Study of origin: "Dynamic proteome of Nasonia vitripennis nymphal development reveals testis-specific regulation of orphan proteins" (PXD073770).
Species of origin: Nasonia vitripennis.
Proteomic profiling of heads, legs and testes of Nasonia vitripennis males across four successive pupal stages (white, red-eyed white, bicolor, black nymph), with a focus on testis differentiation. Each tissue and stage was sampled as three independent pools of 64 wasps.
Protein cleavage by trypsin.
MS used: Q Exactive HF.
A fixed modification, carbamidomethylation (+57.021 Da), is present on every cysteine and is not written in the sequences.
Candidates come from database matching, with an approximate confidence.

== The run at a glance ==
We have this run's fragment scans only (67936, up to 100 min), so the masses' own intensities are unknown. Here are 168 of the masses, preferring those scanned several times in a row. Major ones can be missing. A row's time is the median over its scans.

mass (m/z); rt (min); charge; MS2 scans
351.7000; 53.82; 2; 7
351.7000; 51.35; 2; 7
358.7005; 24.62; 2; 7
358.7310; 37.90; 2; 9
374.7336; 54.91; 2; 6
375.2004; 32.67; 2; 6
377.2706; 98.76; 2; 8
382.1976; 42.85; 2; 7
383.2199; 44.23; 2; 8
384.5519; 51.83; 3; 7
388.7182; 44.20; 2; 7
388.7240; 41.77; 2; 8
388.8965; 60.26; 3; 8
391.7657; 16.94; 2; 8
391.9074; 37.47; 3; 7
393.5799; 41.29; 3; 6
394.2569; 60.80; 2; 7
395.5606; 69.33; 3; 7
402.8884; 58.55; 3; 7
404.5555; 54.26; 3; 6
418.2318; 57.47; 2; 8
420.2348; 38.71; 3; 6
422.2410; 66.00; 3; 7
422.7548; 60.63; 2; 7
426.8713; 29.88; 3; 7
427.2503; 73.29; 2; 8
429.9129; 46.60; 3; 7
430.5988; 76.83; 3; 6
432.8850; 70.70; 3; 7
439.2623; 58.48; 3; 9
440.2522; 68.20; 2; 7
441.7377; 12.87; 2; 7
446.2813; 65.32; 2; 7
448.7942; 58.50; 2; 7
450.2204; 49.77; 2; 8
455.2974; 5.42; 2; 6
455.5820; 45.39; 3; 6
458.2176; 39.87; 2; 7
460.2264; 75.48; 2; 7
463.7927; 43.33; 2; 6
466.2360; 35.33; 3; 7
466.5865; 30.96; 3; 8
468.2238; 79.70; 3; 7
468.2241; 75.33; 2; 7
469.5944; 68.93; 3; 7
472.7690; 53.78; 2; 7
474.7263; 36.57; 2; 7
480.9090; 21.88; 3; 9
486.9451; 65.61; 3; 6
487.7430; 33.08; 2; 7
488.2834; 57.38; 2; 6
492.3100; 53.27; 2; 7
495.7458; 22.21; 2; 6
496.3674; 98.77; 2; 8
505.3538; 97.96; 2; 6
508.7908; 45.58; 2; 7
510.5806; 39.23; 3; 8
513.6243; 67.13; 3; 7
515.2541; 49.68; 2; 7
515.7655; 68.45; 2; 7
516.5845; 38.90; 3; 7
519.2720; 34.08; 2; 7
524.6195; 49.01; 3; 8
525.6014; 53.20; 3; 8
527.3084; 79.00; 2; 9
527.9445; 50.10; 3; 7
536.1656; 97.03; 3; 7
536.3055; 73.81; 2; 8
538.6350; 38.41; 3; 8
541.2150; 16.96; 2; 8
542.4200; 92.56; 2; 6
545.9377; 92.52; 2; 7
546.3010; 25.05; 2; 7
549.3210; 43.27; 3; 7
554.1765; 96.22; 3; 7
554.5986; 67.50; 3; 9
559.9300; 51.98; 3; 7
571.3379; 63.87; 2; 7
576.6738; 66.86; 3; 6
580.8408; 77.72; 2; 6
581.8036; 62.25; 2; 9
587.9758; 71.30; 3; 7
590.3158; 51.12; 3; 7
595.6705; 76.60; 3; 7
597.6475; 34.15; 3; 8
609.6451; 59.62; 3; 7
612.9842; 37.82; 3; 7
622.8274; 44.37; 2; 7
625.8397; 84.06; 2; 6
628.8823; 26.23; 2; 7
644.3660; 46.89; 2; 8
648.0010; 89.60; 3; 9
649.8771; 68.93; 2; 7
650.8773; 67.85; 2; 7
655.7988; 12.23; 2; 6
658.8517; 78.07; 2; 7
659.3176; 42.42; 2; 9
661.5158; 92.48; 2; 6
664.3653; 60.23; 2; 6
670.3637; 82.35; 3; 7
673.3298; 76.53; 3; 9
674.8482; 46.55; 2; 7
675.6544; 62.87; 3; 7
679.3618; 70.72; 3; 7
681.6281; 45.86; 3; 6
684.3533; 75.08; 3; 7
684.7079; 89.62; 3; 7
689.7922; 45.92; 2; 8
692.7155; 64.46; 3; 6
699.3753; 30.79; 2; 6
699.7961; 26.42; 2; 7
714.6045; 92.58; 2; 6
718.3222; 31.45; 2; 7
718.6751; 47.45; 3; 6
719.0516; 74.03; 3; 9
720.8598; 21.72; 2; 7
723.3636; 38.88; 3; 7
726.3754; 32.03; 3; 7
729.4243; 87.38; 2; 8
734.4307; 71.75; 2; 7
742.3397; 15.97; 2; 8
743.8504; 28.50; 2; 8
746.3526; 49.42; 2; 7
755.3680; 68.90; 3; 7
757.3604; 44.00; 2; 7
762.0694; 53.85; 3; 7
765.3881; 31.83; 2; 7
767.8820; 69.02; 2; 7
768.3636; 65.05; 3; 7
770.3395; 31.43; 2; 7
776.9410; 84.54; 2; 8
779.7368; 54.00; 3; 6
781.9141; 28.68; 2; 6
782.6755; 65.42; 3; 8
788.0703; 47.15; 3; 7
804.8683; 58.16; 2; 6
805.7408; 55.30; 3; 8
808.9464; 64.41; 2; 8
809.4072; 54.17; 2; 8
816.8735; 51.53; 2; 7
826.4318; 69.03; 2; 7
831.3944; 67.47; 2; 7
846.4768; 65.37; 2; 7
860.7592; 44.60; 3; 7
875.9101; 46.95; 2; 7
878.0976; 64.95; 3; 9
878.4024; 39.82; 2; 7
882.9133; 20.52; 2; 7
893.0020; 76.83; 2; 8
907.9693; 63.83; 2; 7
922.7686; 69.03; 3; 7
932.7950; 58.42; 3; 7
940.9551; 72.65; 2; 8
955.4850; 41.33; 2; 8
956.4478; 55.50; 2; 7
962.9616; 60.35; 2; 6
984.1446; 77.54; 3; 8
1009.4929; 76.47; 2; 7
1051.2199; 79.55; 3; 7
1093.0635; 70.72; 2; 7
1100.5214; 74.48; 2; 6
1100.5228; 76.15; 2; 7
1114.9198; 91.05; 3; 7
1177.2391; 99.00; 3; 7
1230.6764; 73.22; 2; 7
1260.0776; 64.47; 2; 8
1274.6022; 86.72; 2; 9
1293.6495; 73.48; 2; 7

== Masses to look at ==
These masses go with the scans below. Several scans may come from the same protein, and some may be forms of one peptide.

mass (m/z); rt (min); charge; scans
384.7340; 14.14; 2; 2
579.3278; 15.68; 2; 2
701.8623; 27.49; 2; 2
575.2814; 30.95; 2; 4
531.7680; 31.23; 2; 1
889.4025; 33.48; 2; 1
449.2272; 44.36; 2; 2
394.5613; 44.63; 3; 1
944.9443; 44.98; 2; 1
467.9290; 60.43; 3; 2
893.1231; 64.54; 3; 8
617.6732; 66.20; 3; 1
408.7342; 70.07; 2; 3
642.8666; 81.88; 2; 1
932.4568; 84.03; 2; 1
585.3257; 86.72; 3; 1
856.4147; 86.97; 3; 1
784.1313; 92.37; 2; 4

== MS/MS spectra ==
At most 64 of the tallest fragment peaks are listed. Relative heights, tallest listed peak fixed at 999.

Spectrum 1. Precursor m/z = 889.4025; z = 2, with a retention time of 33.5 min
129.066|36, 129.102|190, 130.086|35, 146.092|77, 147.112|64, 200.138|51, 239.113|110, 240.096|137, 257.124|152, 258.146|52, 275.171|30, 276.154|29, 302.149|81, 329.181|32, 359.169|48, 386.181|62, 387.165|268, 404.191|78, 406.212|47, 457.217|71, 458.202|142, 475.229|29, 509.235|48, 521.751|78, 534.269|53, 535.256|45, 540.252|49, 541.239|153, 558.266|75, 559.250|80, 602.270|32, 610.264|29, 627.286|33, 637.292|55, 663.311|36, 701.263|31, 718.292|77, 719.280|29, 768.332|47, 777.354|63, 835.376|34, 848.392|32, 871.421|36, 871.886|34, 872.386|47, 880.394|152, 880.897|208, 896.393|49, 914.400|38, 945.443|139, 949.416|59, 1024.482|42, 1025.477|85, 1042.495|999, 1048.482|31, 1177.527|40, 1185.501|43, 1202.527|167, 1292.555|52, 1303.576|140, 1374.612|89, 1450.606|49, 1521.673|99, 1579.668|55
Best match: QQFATCPPANEQMQK
Confidence: 0.99
Protein: Eukaryotic translation initiation factor 3 subunit M (100114669, A0A7M7LIV1)
Fragment annotation:
147.112  y1
275.171  y2
406.212  y3
534.269  y4
663.311  y5
777.354  y6
848.392  y7
945.443  y8
1042.495  y9
521.751  y9²⁺
1202.527  y10
1303.576  y11
1374.612  y12
1521.673  y13
257.124  b2
404.191  b3
475.229  b4
129.102  y1-H2O
130.086  y1-NH3
258.146  y2-NH3
1024.482  y9-H2O
1025.477  y9-NH3
1185.501  y10-NH3
239.113  b2-H2O
240.096  b2-NH3
386.181  b3-H2O
387.165  b3-NH3
457.217  b4-H2O
458.202  b4-NH3
558.266  b5-H2O
559.250  b5-NH3
718.292  b6-H2O
719.280  b6-NH3
880.394  precursor-H2O²⁺
509.235  int PPANE
637.292  int PPANEQ
880.897  precursor-H2O²⁺+i
Probably co-isolated: AKESADEVNNWCVEK, 2+, precursor 889.91. Ions: b2 200.138, y2 276.154, b3 329.181, y4 535.256, y6 835.376, y7 949.416, y8 1048.482, y9 1177.527, y10 1292.555, y13 1579.668

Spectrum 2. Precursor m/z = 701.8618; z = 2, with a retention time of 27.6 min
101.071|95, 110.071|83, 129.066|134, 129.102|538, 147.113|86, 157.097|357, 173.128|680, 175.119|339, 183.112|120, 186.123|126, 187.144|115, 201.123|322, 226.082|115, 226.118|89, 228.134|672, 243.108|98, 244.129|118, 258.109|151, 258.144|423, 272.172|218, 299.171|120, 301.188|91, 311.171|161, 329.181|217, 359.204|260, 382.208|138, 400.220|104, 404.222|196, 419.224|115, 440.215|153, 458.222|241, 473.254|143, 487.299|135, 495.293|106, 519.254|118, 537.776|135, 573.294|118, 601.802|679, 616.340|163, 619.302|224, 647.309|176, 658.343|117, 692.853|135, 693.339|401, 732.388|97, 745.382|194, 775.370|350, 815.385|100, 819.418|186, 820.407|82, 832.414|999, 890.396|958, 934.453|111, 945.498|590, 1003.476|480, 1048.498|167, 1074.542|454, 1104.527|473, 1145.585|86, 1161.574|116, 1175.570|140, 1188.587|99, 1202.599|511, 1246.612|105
Best match: SLGAEISEEKSPR
Confidence: 0.99
Protein: Eukaryotic translation initiation factor 3 subunit M (100114669, A0A7M7LIV1)
Fragment annotation:
175.119  y1
272.172  y2
359.204  y3
487.299  y4
616.340  y5
745.382  y6
832.414  y7
945.498  y8
473.254  y8²⁺
1074.542  y9
537.776  y9²⁺
1145.585  y10
573.294  y10²⁺
1202.599  y11
601.802  y11²⁺
201.123  b2
258.144  b3
329.181  b4
458.222  b5
658.343  b7
815.385  y7-NH3
183.112  b2-H2O
311.171  b4-H2O
440.215  b5-H2O
173.128  a2
301.188  a4
692.853  precursor-H2O²⁺
101.071  int GA-CO
129.066  int GA
258.109  int GAE
Probably co-isolated: GVAATIDQQDTQR, 2+, precursor 701.85. Ions: b2 157.097, b3 228.134, b4 299.171, b5 400.220, y3 404.222, y4 519.254, y5 647.309, y6 775.370, y7 890.396, y8 1003.476, y9 1104.527, y10 1175.570

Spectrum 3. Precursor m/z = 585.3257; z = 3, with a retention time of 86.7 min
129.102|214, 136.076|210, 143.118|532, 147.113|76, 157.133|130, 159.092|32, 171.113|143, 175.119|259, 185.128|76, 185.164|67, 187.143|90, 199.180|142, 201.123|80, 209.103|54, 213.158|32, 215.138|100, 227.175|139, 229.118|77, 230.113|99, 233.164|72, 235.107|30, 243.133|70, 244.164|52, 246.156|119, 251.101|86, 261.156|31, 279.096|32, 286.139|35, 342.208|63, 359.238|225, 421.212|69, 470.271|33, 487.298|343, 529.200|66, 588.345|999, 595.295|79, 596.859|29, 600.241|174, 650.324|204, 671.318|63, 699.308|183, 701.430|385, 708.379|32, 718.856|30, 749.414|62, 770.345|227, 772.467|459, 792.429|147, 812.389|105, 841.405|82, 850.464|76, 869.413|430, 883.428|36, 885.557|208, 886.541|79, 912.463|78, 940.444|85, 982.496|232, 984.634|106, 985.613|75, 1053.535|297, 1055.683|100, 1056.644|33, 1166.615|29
Best match: GLDFEHAVIAITQLAR
Confidence: 0.99
Protein: CHK kinase-like domain-containing protein (A0A7M7Q6H6)
Fragment annotation:
175.119  y1
246.156  y2
359.238  y3
487.298  y4
588.345  y5
701.430  y6
772.467  y7
885.557  y8
596.859  y11²⁺
792.429  y14²⁺
171.113  b2
286.139  b3
699.308  b6
770.345  b7
869.413  b8
982.496  b9
1053.535  b10
1166.615  b11
470.271  y4-NH3
143.118  a2
671.318  a6
157.133  int IA-CO
185.128  int IA
185.164  int VI-CO
187.143  int IT-CO
201.123  int LD-CO
209.103  int HA
213.158  int VI
215.138  int IT
229.118  int LD
230.113  int TQ
529.200  int DFEH

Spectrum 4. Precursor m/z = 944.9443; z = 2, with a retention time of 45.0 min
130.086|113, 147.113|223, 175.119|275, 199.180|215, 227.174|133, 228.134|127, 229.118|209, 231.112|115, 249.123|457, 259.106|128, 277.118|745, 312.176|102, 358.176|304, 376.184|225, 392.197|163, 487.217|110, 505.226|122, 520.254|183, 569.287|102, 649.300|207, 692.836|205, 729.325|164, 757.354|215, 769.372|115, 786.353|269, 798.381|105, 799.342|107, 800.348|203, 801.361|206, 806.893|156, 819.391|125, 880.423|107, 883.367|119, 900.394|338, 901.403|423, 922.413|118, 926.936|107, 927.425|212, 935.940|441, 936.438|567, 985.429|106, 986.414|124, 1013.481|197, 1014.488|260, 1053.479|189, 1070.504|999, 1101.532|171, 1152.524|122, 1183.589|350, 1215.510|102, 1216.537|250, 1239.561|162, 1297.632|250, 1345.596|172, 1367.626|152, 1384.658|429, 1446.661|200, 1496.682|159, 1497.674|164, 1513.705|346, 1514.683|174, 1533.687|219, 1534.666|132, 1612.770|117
Best match: EFVESNLGLNHEQNMK
Confidence: 0.99
Protein: Eukaryotic translation initiation factor 3 subunit M (100114669, A0A7M7LIV1)
Fragment annotation:
147.113  y1
392.197  y3
520.254  y4
649.300  y5
786.353  y6
900.394  y7
1013.481  y8
1070.504  y9
1183.589  y10
1297.632  y11
1384.658  y12
692.836  y12²⁺
1513.705  y13
757.354  y13²⁺
1612.770  y14
806.893  y14²⁺
880.423  y15²⁺
277.118  b2
376.184  b3
505.226  b4
819.391  b7
1497.674  b13
130.086  y1-NH3
883.367  y7-NH3
1053.479  y9-NH3
1367.626  y12-NH3
1496.682  y13-NH3
798.381  y14-NH3²⁺
259.106  b2-H2O
358.176  b3-H2O
487.217  b4-H2O
249.123  a2
935.940  precursor-H2O²⁺
936.438  precursor-NH3²⁺
228.134  int NL
229.118  int VE

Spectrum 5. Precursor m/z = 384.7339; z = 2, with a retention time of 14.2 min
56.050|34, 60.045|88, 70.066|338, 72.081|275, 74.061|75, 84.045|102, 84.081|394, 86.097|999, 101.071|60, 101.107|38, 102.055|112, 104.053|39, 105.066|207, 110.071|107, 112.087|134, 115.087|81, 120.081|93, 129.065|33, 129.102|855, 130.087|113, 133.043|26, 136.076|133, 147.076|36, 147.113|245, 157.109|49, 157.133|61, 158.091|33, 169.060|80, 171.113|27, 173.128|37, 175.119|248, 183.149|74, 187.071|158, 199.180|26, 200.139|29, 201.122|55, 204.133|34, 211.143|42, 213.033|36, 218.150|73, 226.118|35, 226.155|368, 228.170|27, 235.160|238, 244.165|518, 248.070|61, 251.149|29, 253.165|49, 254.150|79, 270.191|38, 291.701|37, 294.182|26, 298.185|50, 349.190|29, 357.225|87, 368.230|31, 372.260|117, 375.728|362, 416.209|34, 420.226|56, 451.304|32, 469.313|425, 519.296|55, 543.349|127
Best match: EGLPKPK
Confidence: 0.99
Protein: Ribosomal protein L37 (100119072, A0A7M7G6C2)
Fragment annotation:
147.113  y1
244.165  y2
372.260  y3
469.313  y4
235.160  y4²⁺
291.701  y5²⁺
187.071  b2
129.102  y1-H2O
130.087  y1-NH3
226.155  y2-H2O
451.304  y4-H2O
169.060  b2-H2O
254.150  b5-H2O²⁺
102.055  a1
375.728  precursor-H2O²⁺
171.113  int GL
183.149  int LP-CO
211.143  int LP
70.066  P immonium
84.045  E-H2O immonium
84.081  K-NH3 immonium
86.097  L/I immonium
101.107  K immonium

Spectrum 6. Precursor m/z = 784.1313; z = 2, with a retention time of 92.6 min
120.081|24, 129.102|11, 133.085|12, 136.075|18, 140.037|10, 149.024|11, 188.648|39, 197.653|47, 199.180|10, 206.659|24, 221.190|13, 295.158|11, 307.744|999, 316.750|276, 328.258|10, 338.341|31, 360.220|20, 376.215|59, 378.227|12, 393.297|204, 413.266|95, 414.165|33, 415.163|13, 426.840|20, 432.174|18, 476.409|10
Best match: not identified

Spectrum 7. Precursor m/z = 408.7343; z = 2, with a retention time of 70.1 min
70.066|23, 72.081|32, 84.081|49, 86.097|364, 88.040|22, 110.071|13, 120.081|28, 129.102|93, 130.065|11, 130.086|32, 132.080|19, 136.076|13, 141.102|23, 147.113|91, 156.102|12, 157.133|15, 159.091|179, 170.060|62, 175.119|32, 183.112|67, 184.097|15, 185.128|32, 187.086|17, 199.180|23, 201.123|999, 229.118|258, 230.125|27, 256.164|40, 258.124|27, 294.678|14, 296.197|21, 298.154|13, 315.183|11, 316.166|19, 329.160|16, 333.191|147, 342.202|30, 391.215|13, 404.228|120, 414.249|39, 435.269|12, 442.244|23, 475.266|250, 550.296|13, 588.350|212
Best match: DLLAAWK
Confidence: 0.99
Protein: Eukaryotic translation initiation factor 3 subunit M (100114669, A0A7M7LIV1)
Fragment annotation:
147.113  y1
333.191  y2
404.228  y3
475.266  y4
588.350  y5
294.678  y5²⁺
229.118  b2
342.202  b3
129.102  y1-H2O
130.086  y1-NH3
315.183  y2-H2O
316.166  y2-NH3
88.040  a1
201.123  a2
157.133  int LA-CO
185.128  int LA
256.164  int LAA
258.124  int AW
329.160  int AAW
442.244  int LAAW
84.081  K-NH3 immonium
86.097  L/I immonium
159.091  W immonium

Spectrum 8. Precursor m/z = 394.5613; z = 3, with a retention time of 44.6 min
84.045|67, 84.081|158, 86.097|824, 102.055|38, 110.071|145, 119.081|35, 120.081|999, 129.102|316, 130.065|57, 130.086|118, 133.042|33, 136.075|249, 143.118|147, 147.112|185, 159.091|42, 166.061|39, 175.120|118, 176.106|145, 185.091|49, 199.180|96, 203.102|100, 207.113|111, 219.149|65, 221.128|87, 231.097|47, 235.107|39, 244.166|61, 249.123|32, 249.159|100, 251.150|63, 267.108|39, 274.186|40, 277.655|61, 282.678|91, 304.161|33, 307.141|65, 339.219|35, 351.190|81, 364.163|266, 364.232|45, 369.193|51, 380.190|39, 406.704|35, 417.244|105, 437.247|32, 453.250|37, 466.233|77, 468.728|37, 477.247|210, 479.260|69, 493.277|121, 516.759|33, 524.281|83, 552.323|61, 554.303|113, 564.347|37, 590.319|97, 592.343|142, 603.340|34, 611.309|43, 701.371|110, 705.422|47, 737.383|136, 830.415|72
Best match: LLHEVLLGCK
Confidence: 0.99
Protein: Eukaryotic translation initiation factor 3 subunit M (100114669, A0A7M7LIV1)
Fragment annotation:
147.112  y1
307.141  y2
364.163  y3
477.247  y4
364.232  b3
493.277  b4
592.343  b5
705.422  b6
129.102  y1-H2O
130.086  y1-NH3
199.180  a2
564.347  a5
380.190  int LHE
479.260  int LHEV
84.045  E-H2O immonium
84.081  K-NH3 immonium
86.097  L/I immonium
102.055  E immonium
110.071  H immonium
133.042  C(cam) immonium
Probably co-isolated: FTTEFHLER, 3+, precursor 393.86. Ions: y1 175.120, b2 249.123, y2 304.161, y3 417.244, y4 554.303, y5 701.371, y6 830.415

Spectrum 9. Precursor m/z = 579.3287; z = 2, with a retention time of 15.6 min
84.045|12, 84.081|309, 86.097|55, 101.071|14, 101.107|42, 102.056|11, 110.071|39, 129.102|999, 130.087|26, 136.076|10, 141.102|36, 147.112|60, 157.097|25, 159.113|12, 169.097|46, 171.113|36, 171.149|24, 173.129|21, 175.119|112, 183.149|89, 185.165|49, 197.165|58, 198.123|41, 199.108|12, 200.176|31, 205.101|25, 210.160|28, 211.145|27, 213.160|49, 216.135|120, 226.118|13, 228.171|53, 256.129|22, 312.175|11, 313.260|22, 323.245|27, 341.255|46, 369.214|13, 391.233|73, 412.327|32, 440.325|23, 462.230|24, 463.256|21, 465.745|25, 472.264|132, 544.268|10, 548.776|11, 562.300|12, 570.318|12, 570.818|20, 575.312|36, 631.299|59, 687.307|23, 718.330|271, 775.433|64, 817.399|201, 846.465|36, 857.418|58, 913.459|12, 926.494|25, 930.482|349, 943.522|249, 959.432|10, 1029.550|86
Best match: KVLVSSTMHR
Confidence: 0.99
Protein: Eukaryotic translation initiation factor 3 subunit M (100114669, A0A7M7LIV1)
Fragment annotation:
175.119  y1
312.175  y2
544.268  y4
631.299  y5
718.330  y6
817.399  y7
930.482  y8
465.745  y8²⁺
1029.550  y9
228.171  b2
341.255  b3
440.325  b4
913.459  y8-NH3
210.160  b2-H2O
211.145  b2-NH3
323.245  b3-H2O
101.107  a1
200.176  a2
313.260  a3
412.327  a4
570.318  precursor-H2O²⁺
570.818  precursor-NH3²⁺
84.081  K-NH3 immonium
86.097  L/I immonium
110.071  H immonium

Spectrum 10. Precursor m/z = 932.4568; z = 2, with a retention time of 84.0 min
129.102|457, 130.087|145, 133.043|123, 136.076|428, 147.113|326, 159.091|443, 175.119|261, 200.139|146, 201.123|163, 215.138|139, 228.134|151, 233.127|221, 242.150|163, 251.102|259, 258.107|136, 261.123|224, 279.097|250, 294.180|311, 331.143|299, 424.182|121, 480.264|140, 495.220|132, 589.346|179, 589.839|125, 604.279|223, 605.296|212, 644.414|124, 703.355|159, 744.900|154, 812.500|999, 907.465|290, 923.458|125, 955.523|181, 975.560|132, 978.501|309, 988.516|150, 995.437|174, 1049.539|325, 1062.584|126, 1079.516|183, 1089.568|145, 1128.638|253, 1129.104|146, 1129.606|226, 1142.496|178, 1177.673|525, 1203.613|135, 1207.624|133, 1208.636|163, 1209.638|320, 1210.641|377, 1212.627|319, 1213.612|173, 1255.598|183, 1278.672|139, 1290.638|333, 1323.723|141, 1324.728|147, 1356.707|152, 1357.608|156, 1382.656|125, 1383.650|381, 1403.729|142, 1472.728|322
Best match: DYLPYYAAGEVVSGFGR
Confidence: 0.90
Protein: Riboflavin kinase (100122227, A0A7M7G755)
Fragment annotation:
175.119  y1
907.465  y9
978.501  y10
1049.539  y11
1472.728  y14
279.097  b2
251.102  a2
136.076  Y immonium

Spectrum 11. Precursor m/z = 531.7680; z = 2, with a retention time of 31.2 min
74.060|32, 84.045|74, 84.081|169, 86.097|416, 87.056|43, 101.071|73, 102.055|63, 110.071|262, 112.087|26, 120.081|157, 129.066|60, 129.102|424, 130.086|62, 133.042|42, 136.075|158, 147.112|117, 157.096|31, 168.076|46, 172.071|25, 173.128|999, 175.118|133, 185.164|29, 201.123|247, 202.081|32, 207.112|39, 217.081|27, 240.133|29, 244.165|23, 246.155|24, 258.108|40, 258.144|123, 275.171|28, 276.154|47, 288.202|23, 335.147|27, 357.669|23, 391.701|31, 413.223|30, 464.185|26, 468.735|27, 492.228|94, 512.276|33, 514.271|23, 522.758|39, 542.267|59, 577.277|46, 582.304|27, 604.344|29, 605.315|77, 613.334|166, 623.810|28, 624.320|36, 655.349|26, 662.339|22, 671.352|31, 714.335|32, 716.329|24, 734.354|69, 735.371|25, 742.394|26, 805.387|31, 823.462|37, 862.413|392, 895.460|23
Relative to scan 2, the neutral mass is about 340.19 Da lighter. The peaks in common include that scan's b2 and b3. Shifted by that mass: scan 2's y4 to 147.112 (y1 here), y5 to 276.154 (y2 here), y7 to 492.228 (y4 here), y8 to 605.315 (y5 here), y9 to 734.354 (y6 here).
Best match: SLGAEISEEK
Confidence: 0.99
Protein: Eukaryotic translation initiation factor 3 subunit M (100114669, A0A7M7LIV1)
Fragment annotation:
147.112  y1
276.154  y2
492.228  y4
605.315  y5
734.354  y6
805.387  y7
862.413  y8
201.123  b2
258.144  b3
129.102  y1-H2O
130.086  y1-NH3
240.133  b3-H2O
173.128  a2
522.758  precursor-H2O²⁺
101.071  int GA-CO
129.066  int GA
217.081  int SE
258.108  int GAE
84.045  E-H2O immonium
84.081  K-NH3 immonium
86.097  L/I immonium
102.055  E immonium

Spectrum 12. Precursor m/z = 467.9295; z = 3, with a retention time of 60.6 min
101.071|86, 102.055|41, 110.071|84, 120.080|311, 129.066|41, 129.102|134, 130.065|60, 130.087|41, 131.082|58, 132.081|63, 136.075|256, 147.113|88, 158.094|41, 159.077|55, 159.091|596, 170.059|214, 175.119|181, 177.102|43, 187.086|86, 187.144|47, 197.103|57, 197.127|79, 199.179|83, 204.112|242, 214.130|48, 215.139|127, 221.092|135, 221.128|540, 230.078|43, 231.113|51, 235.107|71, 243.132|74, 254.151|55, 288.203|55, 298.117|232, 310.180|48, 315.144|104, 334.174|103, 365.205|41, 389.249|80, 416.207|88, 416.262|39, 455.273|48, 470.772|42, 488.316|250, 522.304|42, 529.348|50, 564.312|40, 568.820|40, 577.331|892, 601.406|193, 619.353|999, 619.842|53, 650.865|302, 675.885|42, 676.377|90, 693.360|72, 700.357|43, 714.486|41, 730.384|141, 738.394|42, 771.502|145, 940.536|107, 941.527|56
Best match: TFGRPQWLQLR
Confidence: 0.99
Protein: Eukaryotic translation initiation factor 3 subunit M (100114669, A0A7M7LIV1)
Fragment annotation:
175.119  y1
288.203  y2
416.262  y3
529.348  y4
940.536  y7
470.772  y7²⁺
577.331  y9²⁺
650.865  y10²⁺
158.094  y1-NH3
568.820  y9-NH3²⁺
231.113  b2-H2O
221.128  a2
101.071  Q immonium
120.080  F immonium
159.091  W immonium

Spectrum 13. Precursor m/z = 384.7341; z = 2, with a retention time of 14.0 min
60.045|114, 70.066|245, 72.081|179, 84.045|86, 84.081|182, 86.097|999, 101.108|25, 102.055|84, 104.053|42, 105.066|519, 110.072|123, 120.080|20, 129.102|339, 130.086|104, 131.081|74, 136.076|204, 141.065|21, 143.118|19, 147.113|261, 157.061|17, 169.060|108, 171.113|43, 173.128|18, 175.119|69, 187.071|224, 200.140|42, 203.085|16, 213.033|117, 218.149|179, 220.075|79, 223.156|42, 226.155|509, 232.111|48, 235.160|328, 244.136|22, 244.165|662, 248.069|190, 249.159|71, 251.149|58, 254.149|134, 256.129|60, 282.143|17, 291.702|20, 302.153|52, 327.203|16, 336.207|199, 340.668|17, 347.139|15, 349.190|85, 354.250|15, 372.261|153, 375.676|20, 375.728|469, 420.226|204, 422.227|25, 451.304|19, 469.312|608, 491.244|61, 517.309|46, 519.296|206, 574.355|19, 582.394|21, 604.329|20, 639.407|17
The same precursor as scan 5 and at about the same time. The peaks in common include scan 5's b2, y1, y2, y3, y4, y4²⁺ and y5²⁺.
Best match: EGLPKPK
Confidence: 0.99
Protein: Ribosomal protein L37 (100119072, A0A7M7G6C2)
Fragment annotation:
147.113  y1
244.165  y2
372.261  y3
469.312  y4
235.160  y4²⁺
582.394  y5
291.702  y5²⁺
187.071  b2
129.102  y1-H2O
130.086  y1-NH3
226.155  y2-H2O
354.250  y3-H2O
451.304  y4-H2O
169.060  b2-H2O
282.143  b3-H2O
254.149  b5-H2O²⁺
102.055  a1
375.728  precursor-H2O²⁺
143.118  int GL-CO
171.113  int GL
70.066  P immonium
84.045  E-H2O immonium
84.081  K-NH3 immonium
86.097  L/I immonium
101.108  K immonium
Probably co-isolated: SCVAMAK, 2+, precursor 383.68. Ions: y2 218.149, b2 248.069, b3 347.139, y3 349.190, y4 420.226, y5 519.296

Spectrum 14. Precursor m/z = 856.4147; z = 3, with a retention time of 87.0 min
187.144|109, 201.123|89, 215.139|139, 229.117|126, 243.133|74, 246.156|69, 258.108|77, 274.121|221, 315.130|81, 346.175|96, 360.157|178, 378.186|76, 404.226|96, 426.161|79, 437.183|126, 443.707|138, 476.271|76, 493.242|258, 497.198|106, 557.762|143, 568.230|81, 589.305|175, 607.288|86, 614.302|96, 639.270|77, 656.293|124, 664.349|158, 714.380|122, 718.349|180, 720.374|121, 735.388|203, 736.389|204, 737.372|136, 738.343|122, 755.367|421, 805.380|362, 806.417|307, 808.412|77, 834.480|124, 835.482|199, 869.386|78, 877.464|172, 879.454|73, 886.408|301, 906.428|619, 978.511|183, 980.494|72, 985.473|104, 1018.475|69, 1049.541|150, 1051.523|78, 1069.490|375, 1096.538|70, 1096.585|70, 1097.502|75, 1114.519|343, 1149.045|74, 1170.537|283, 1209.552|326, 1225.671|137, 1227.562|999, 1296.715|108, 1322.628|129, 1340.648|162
Best match: QGEQAAAVMVELLGTYTSENASAAR
Confidence: 0.99
Protein: Eukaryotic translation initiation factor 3 subunit M (100114669, A0A7M7LIV1)
Fragment annotation:
246.156  y2
404.226  y4
589.305  y6
718.349  y7
805.380  y8
906.428  y9
1069.490  y10
1170.537  y11
1227.562  y12
1340.648  y13
315.130  b3
656.293  b7
755.367  b8
886.408  b9
985.473  b10
1114.519  b11
1209.552  y12-H2O
1322.628  y13-H2O
426.161  b4-NH3
497.198  b5-NH3
639.270  b7-NH3
738.343  b8-NH3
869.386  b9-NH3
1097.502  b11-NH3
201.123  int VE-CO
215.139  int EL-CO
229.117  int VE
243.133  int EL
258.108  int EQ
360.157  int MVE
Probably co-isolated: LCYVALDFEQEM[Oxidation]ATAAASTSLEK, 3+, precursor 855.41. Ions: b2 274.121, b3 437.183, y4 476.271, b5 607.288, y6 664.349, b6 720.374, y7 735.388, y9 877.464, y10 978.511, y11 1049.541

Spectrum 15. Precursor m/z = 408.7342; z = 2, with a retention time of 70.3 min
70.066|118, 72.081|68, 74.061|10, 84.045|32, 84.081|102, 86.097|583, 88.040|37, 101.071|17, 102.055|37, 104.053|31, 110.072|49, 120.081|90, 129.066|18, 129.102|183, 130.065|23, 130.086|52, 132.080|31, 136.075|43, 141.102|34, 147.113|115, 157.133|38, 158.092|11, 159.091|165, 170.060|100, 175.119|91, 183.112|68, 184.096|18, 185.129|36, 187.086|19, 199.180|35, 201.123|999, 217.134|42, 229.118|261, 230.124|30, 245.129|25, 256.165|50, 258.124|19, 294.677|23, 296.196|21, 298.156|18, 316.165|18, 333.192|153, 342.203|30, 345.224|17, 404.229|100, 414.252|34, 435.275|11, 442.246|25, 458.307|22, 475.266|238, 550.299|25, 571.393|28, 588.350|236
The same precursor as scan 7 and at about the same time. The peaks in common include scan 7's b2, b3, y1, y2, y3, y4, y5 and y5²⁺.
Best match: DLLAAWK
Confidence: 0.99
Protein: Eukaryotic translation initiation factor 3 subunit M (100114669, A0A7M7LIV1)
Fragment annotation:
147.113  y1
333.192  y2
404.229  y3
475.266  y4
588.350  y5
294.677  y5²⁺
229.118  b2
342.203  b3
129.102  y1-H2O
130.086  y1-NH3
316.165  y2-NH3
88.040  a1
201.123  a2
157.133  int LA-CO
185.129  int LA
256.165  int LAA
258.124  int AW
442.246  int LAAW
84.081  K-NH3 immonium
86.097  L/I immonium
159.091  W immonium

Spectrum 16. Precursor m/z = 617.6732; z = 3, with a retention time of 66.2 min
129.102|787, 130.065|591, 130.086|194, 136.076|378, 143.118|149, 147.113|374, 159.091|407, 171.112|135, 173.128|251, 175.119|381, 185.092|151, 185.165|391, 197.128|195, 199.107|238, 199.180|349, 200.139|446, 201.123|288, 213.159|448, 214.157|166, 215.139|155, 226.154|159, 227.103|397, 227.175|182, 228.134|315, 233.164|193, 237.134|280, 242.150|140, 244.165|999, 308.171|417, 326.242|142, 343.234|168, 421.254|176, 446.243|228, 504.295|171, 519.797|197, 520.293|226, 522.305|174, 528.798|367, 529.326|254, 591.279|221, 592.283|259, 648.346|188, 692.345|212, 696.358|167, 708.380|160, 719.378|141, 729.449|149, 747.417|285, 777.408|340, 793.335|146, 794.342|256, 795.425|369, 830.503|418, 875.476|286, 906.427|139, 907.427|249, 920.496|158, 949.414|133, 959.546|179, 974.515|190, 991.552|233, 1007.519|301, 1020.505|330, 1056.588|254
Best match: VHAITWSPETSLSVVPK
Confidence: 0.99
Protein: Nucleoporin Nup37 (100122854, A0A7M7GGB0)
Fragment annotation:
147.113  y1
244.165  y2
343.234  y3
529.326  y5
729.449  y7
830.503  y8
959.546  y9
1056.588  y10
528.798  y10²⁺
237.134  b2
308.171  b3
421.254  b4
522.305  b5
708.380  b6
795.425  b7
129.102  y1-H2O
130.086  y1-NH3
226.154  y2-H2O
519.797  y10-H2O²⁺
520.293  y10-NH3²⁺
504.295  b5-H2O
777.408  b7-H2O
696.358  b13-H2O²⁺
159.091  W immonium

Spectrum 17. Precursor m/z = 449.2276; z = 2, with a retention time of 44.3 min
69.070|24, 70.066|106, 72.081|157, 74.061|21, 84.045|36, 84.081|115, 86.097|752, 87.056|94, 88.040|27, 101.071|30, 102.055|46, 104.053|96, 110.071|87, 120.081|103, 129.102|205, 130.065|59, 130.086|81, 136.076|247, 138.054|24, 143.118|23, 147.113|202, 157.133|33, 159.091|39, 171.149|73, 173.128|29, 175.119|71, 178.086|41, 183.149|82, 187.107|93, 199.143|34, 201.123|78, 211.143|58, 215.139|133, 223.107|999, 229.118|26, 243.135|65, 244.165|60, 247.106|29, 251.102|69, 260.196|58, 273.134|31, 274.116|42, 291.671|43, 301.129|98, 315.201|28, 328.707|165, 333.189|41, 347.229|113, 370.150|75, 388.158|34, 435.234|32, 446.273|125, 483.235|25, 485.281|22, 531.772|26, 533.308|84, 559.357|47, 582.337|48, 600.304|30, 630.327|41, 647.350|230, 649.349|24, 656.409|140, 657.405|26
Best match: SYNWSIK
Confidence: 0.99
Protein: Ribosomal protein L37 (100119072, A0A7M7G6C2)
Fragment annotation:
147.113  y1
260.196  y2
347.229  y3
533.308  y4
647.350  y5
251.102  b2
129.102  y1-H2O
130.086  y1-NH3
630.327  y5-NH3
223.107  a2
173.128  int SI-CO
201.123  int SI
273.134  int NW-CO
274.116  int WS
301.129  int NW
370.150  int NWS-H2O
388.158  int NWS
84.081  K-NH3 immonium
86.097  L/I immonium
87.056  N immonium
136.076  Y immonium
159.091  W immonium

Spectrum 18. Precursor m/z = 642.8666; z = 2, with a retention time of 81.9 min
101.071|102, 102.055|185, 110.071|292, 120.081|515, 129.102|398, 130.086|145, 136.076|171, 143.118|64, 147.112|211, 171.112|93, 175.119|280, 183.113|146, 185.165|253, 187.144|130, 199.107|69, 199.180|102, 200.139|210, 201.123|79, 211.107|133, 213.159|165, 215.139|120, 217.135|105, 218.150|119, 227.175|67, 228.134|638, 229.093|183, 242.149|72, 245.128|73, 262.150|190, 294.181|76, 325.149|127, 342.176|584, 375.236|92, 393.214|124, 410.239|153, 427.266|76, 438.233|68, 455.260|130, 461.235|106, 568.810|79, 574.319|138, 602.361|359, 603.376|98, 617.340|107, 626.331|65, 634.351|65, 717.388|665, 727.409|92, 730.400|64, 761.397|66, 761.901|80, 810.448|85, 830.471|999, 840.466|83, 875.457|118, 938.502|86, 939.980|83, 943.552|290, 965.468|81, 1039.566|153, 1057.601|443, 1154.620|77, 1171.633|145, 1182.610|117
Best match: INNLLDNLLSR
Confidence: 0.99
Protein: Guanylate cyclase (A0A7M7QJR3)
Fragment annotation:
175.119  y1
262.150  y2
375.236  y3
602.361  y5
717.388  y6
830.471  y7
943.552  y8
1057.601  y9
1171.633  y10
228.134  b2
342.176  b3
455.260  b4
1154.620  y10-NH3
211.107  b2-NH3
325.149  b3-NH3
438.233  b4-NH3
200.139  a2
427.266  a4
634.351  precursor-NH3²⁺
183.113  int LS-H2O
199.180  int LL-CO
201.123  int LS
227.175  int LL
229.093  int NN

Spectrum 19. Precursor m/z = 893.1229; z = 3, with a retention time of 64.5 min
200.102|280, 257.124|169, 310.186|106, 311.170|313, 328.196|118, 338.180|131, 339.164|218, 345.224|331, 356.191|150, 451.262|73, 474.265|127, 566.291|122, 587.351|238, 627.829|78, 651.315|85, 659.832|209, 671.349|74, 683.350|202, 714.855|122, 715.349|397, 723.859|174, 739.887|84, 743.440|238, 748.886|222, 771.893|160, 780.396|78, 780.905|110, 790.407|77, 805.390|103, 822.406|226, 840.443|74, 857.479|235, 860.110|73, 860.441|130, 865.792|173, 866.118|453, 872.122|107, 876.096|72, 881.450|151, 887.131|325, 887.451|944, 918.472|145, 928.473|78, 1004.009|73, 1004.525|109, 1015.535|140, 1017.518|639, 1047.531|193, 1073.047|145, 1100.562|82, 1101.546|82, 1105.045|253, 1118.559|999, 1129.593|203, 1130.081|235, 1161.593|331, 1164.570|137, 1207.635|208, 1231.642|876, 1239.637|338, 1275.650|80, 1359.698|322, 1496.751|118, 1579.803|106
Best match: unknown

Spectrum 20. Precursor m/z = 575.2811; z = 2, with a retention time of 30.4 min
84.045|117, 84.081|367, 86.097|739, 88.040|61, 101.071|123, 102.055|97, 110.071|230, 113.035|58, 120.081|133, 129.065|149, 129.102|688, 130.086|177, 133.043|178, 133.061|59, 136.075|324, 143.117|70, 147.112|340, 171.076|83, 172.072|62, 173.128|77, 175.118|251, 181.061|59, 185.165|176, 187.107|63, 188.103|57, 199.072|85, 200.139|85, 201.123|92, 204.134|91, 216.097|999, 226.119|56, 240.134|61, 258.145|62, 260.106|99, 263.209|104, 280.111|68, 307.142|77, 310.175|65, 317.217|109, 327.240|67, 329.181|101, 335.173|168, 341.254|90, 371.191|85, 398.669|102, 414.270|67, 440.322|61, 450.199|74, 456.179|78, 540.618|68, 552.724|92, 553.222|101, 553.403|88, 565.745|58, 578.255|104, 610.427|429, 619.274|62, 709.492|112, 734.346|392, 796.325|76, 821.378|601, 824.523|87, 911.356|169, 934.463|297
Best match: TNLSGVQDGMK
Confidence: 0.99
Protein: Eukaryotic translation initiation factor 3 subunit M (100114669, A0A7M7LIV1)
Fragment annotation:
147.112  y1
335.173  y3
450.199  y4
578.255  y5
734.346  y7
821.378  y8
934.463  y9
216.097  b2
329.181  b3
129.102  y1-H2O
130.086  y1-NH3
199.072  b2-NH3
188.103  a2
240.134  int LSG-H2O
258.145  int LSG
84.045  Q-NH3 immonium
84.081  K-NH3 immonium
86.097  L/I immonium
88.040  D immonium
101.071  Q immonium

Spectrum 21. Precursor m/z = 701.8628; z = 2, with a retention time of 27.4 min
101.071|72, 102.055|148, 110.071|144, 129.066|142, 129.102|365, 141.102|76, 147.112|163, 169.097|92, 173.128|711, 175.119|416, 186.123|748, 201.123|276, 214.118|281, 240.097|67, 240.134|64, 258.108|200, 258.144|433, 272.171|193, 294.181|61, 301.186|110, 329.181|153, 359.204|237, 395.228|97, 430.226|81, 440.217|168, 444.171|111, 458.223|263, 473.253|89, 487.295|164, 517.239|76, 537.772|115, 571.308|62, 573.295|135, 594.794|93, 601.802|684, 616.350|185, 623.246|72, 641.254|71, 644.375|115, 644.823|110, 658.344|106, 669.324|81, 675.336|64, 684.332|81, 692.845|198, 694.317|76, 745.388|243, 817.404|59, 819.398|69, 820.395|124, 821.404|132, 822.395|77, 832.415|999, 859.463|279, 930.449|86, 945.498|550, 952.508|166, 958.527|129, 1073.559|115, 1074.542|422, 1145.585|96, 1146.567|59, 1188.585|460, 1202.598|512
The same precursor as scan 2 and at about the same time. Recurring here: that scan's y8, y8²⁺, y9, y9²⁺, y10, y10²⁺, y11 and y11²⁺.
Best match: SLGAEISEEKSPR
Confidence: 0.99
Protein: Eukaryotic translation initiation factor 3 subunit M (100114669, A0A7M7LIV1)
Fragment annotation:
175.119  y1
272.171  y2
359.204  y3
487.295  y4
745.388  y6
832.415  y7
945.498  y8
473.253  y8²⁺
1074.542  y9
537.772  y9²⁺
1145.585  y10
573.295  y10²⁺
1202.598  y11
601.802  y11²⁺
201.123  b2
258.144  b3
329.181  b4
458.223  b5
571.308  b6
658.344  b7
240.134  b3-H2O
440.217  b5-H2O
173.128  a2
301.186  a4
430.226  a5
101.071  int GA-CO
129.066  int GA
240.097  int GAE-H2O
258.108  int GAE
102.055  E immonium
Probably co-isolated: NVDDVNEAELKR, 2+, precursor 701.35. Ions: b2 214.118, b4 444.171, y7 859.463, y8 958.527, y9 1073.559, y10 1188.585

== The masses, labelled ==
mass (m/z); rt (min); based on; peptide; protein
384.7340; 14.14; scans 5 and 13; EGLPKPK; Ribosomal protein L37 (A0A7M7G6C2)
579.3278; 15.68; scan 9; KVLVSSTMHR; Eukaryotic translation initiation factor 3 subunit M (A0A7M7LIV1)
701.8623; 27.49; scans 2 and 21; SLGAEISEEKSPR; Eukaryotic translation initiation factor 3 subunit M (A0A7M7LIV1)
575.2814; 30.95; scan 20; TNLSGVQDGMK; Eukaryotic translation initiation factor 3 subunit M (A0A7M7LIV1)
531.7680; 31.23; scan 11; SLGAEISEEK; Eukaryotic translation initiation factor 3 subunit M (A0A7M7LIV1)
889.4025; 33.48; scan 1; QQFATCPPANEQMQK; Eukaryotic translation initiation factor 3 subunit M (A0A7M7LIV1)
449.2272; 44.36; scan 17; SYNWSIK; Ribosomal protein L37 (A0A7M7G6C2)
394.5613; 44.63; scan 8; LLHEVLLGCK; Eukaryotic translation initiation factor 3 subunit M (A0A7M7LIV1)
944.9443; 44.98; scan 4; EFVESNLGLNHEQNMK; Eukaryotic translation initiation factor 3 subunit M (A0A7M7LIV1)
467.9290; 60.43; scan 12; TFGRPQWLQLR; Eukaryotic translation initiation factor 3 subunit M (A0A7M7LIV1)
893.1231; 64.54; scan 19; unknown; -
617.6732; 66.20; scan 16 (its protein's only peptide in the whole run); VHAITWSPETSLSVVPK; Nucleoporin Nup37 (A0A7M7GGB0) (rests on one peptide)
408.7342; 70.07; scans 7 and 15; DLLAAWK; Eukaryotic translation initiation factor 3 subunit M (A0A7M7LIV1)
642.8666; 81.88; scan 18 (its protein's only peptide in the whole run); INNLLDNLLSR; Guanylate cyclase (A0A7M7QJR3) (rests on one peptide)
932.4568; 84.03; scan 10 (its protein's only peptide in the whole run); DYLPYYAAGEVVSGFGR; Riboflavin kinase (A0A7M7G755) (rests on one peptide)
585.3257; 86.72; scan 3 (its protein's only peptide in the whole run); GLDFEHAVIAITQLAR; CHK kinase-like domain-containing protein (A0A7M7Q6H6) (rests on one peptide)
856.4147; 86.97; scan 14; QGEQAAAVMVELLGTYTSENASAAR; Eukaryotic translation initiation factor 3 subunit M (A0A7M7LIV1)
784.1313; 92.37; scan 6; unknown; -

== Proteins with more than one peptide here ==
- Scans 1, 2, 4, 7, 8, 9, 11, 12, 14, 15, 20 and 21: 10 peptides of Eukaryotic translation initiation factor 3 subunit M (100114669, A0A7M7LIV1). These scans cover residues 25-37, 151-165, 169-203, 263-278 and 334-372 of its 392 residues.
- Scans 5, 13 and 17: 2 peptides of Ribosomal protein L37 (100119072, A0A7M7G6C2). These scans cover residues 46-52 and 80-86 of its 91 residues.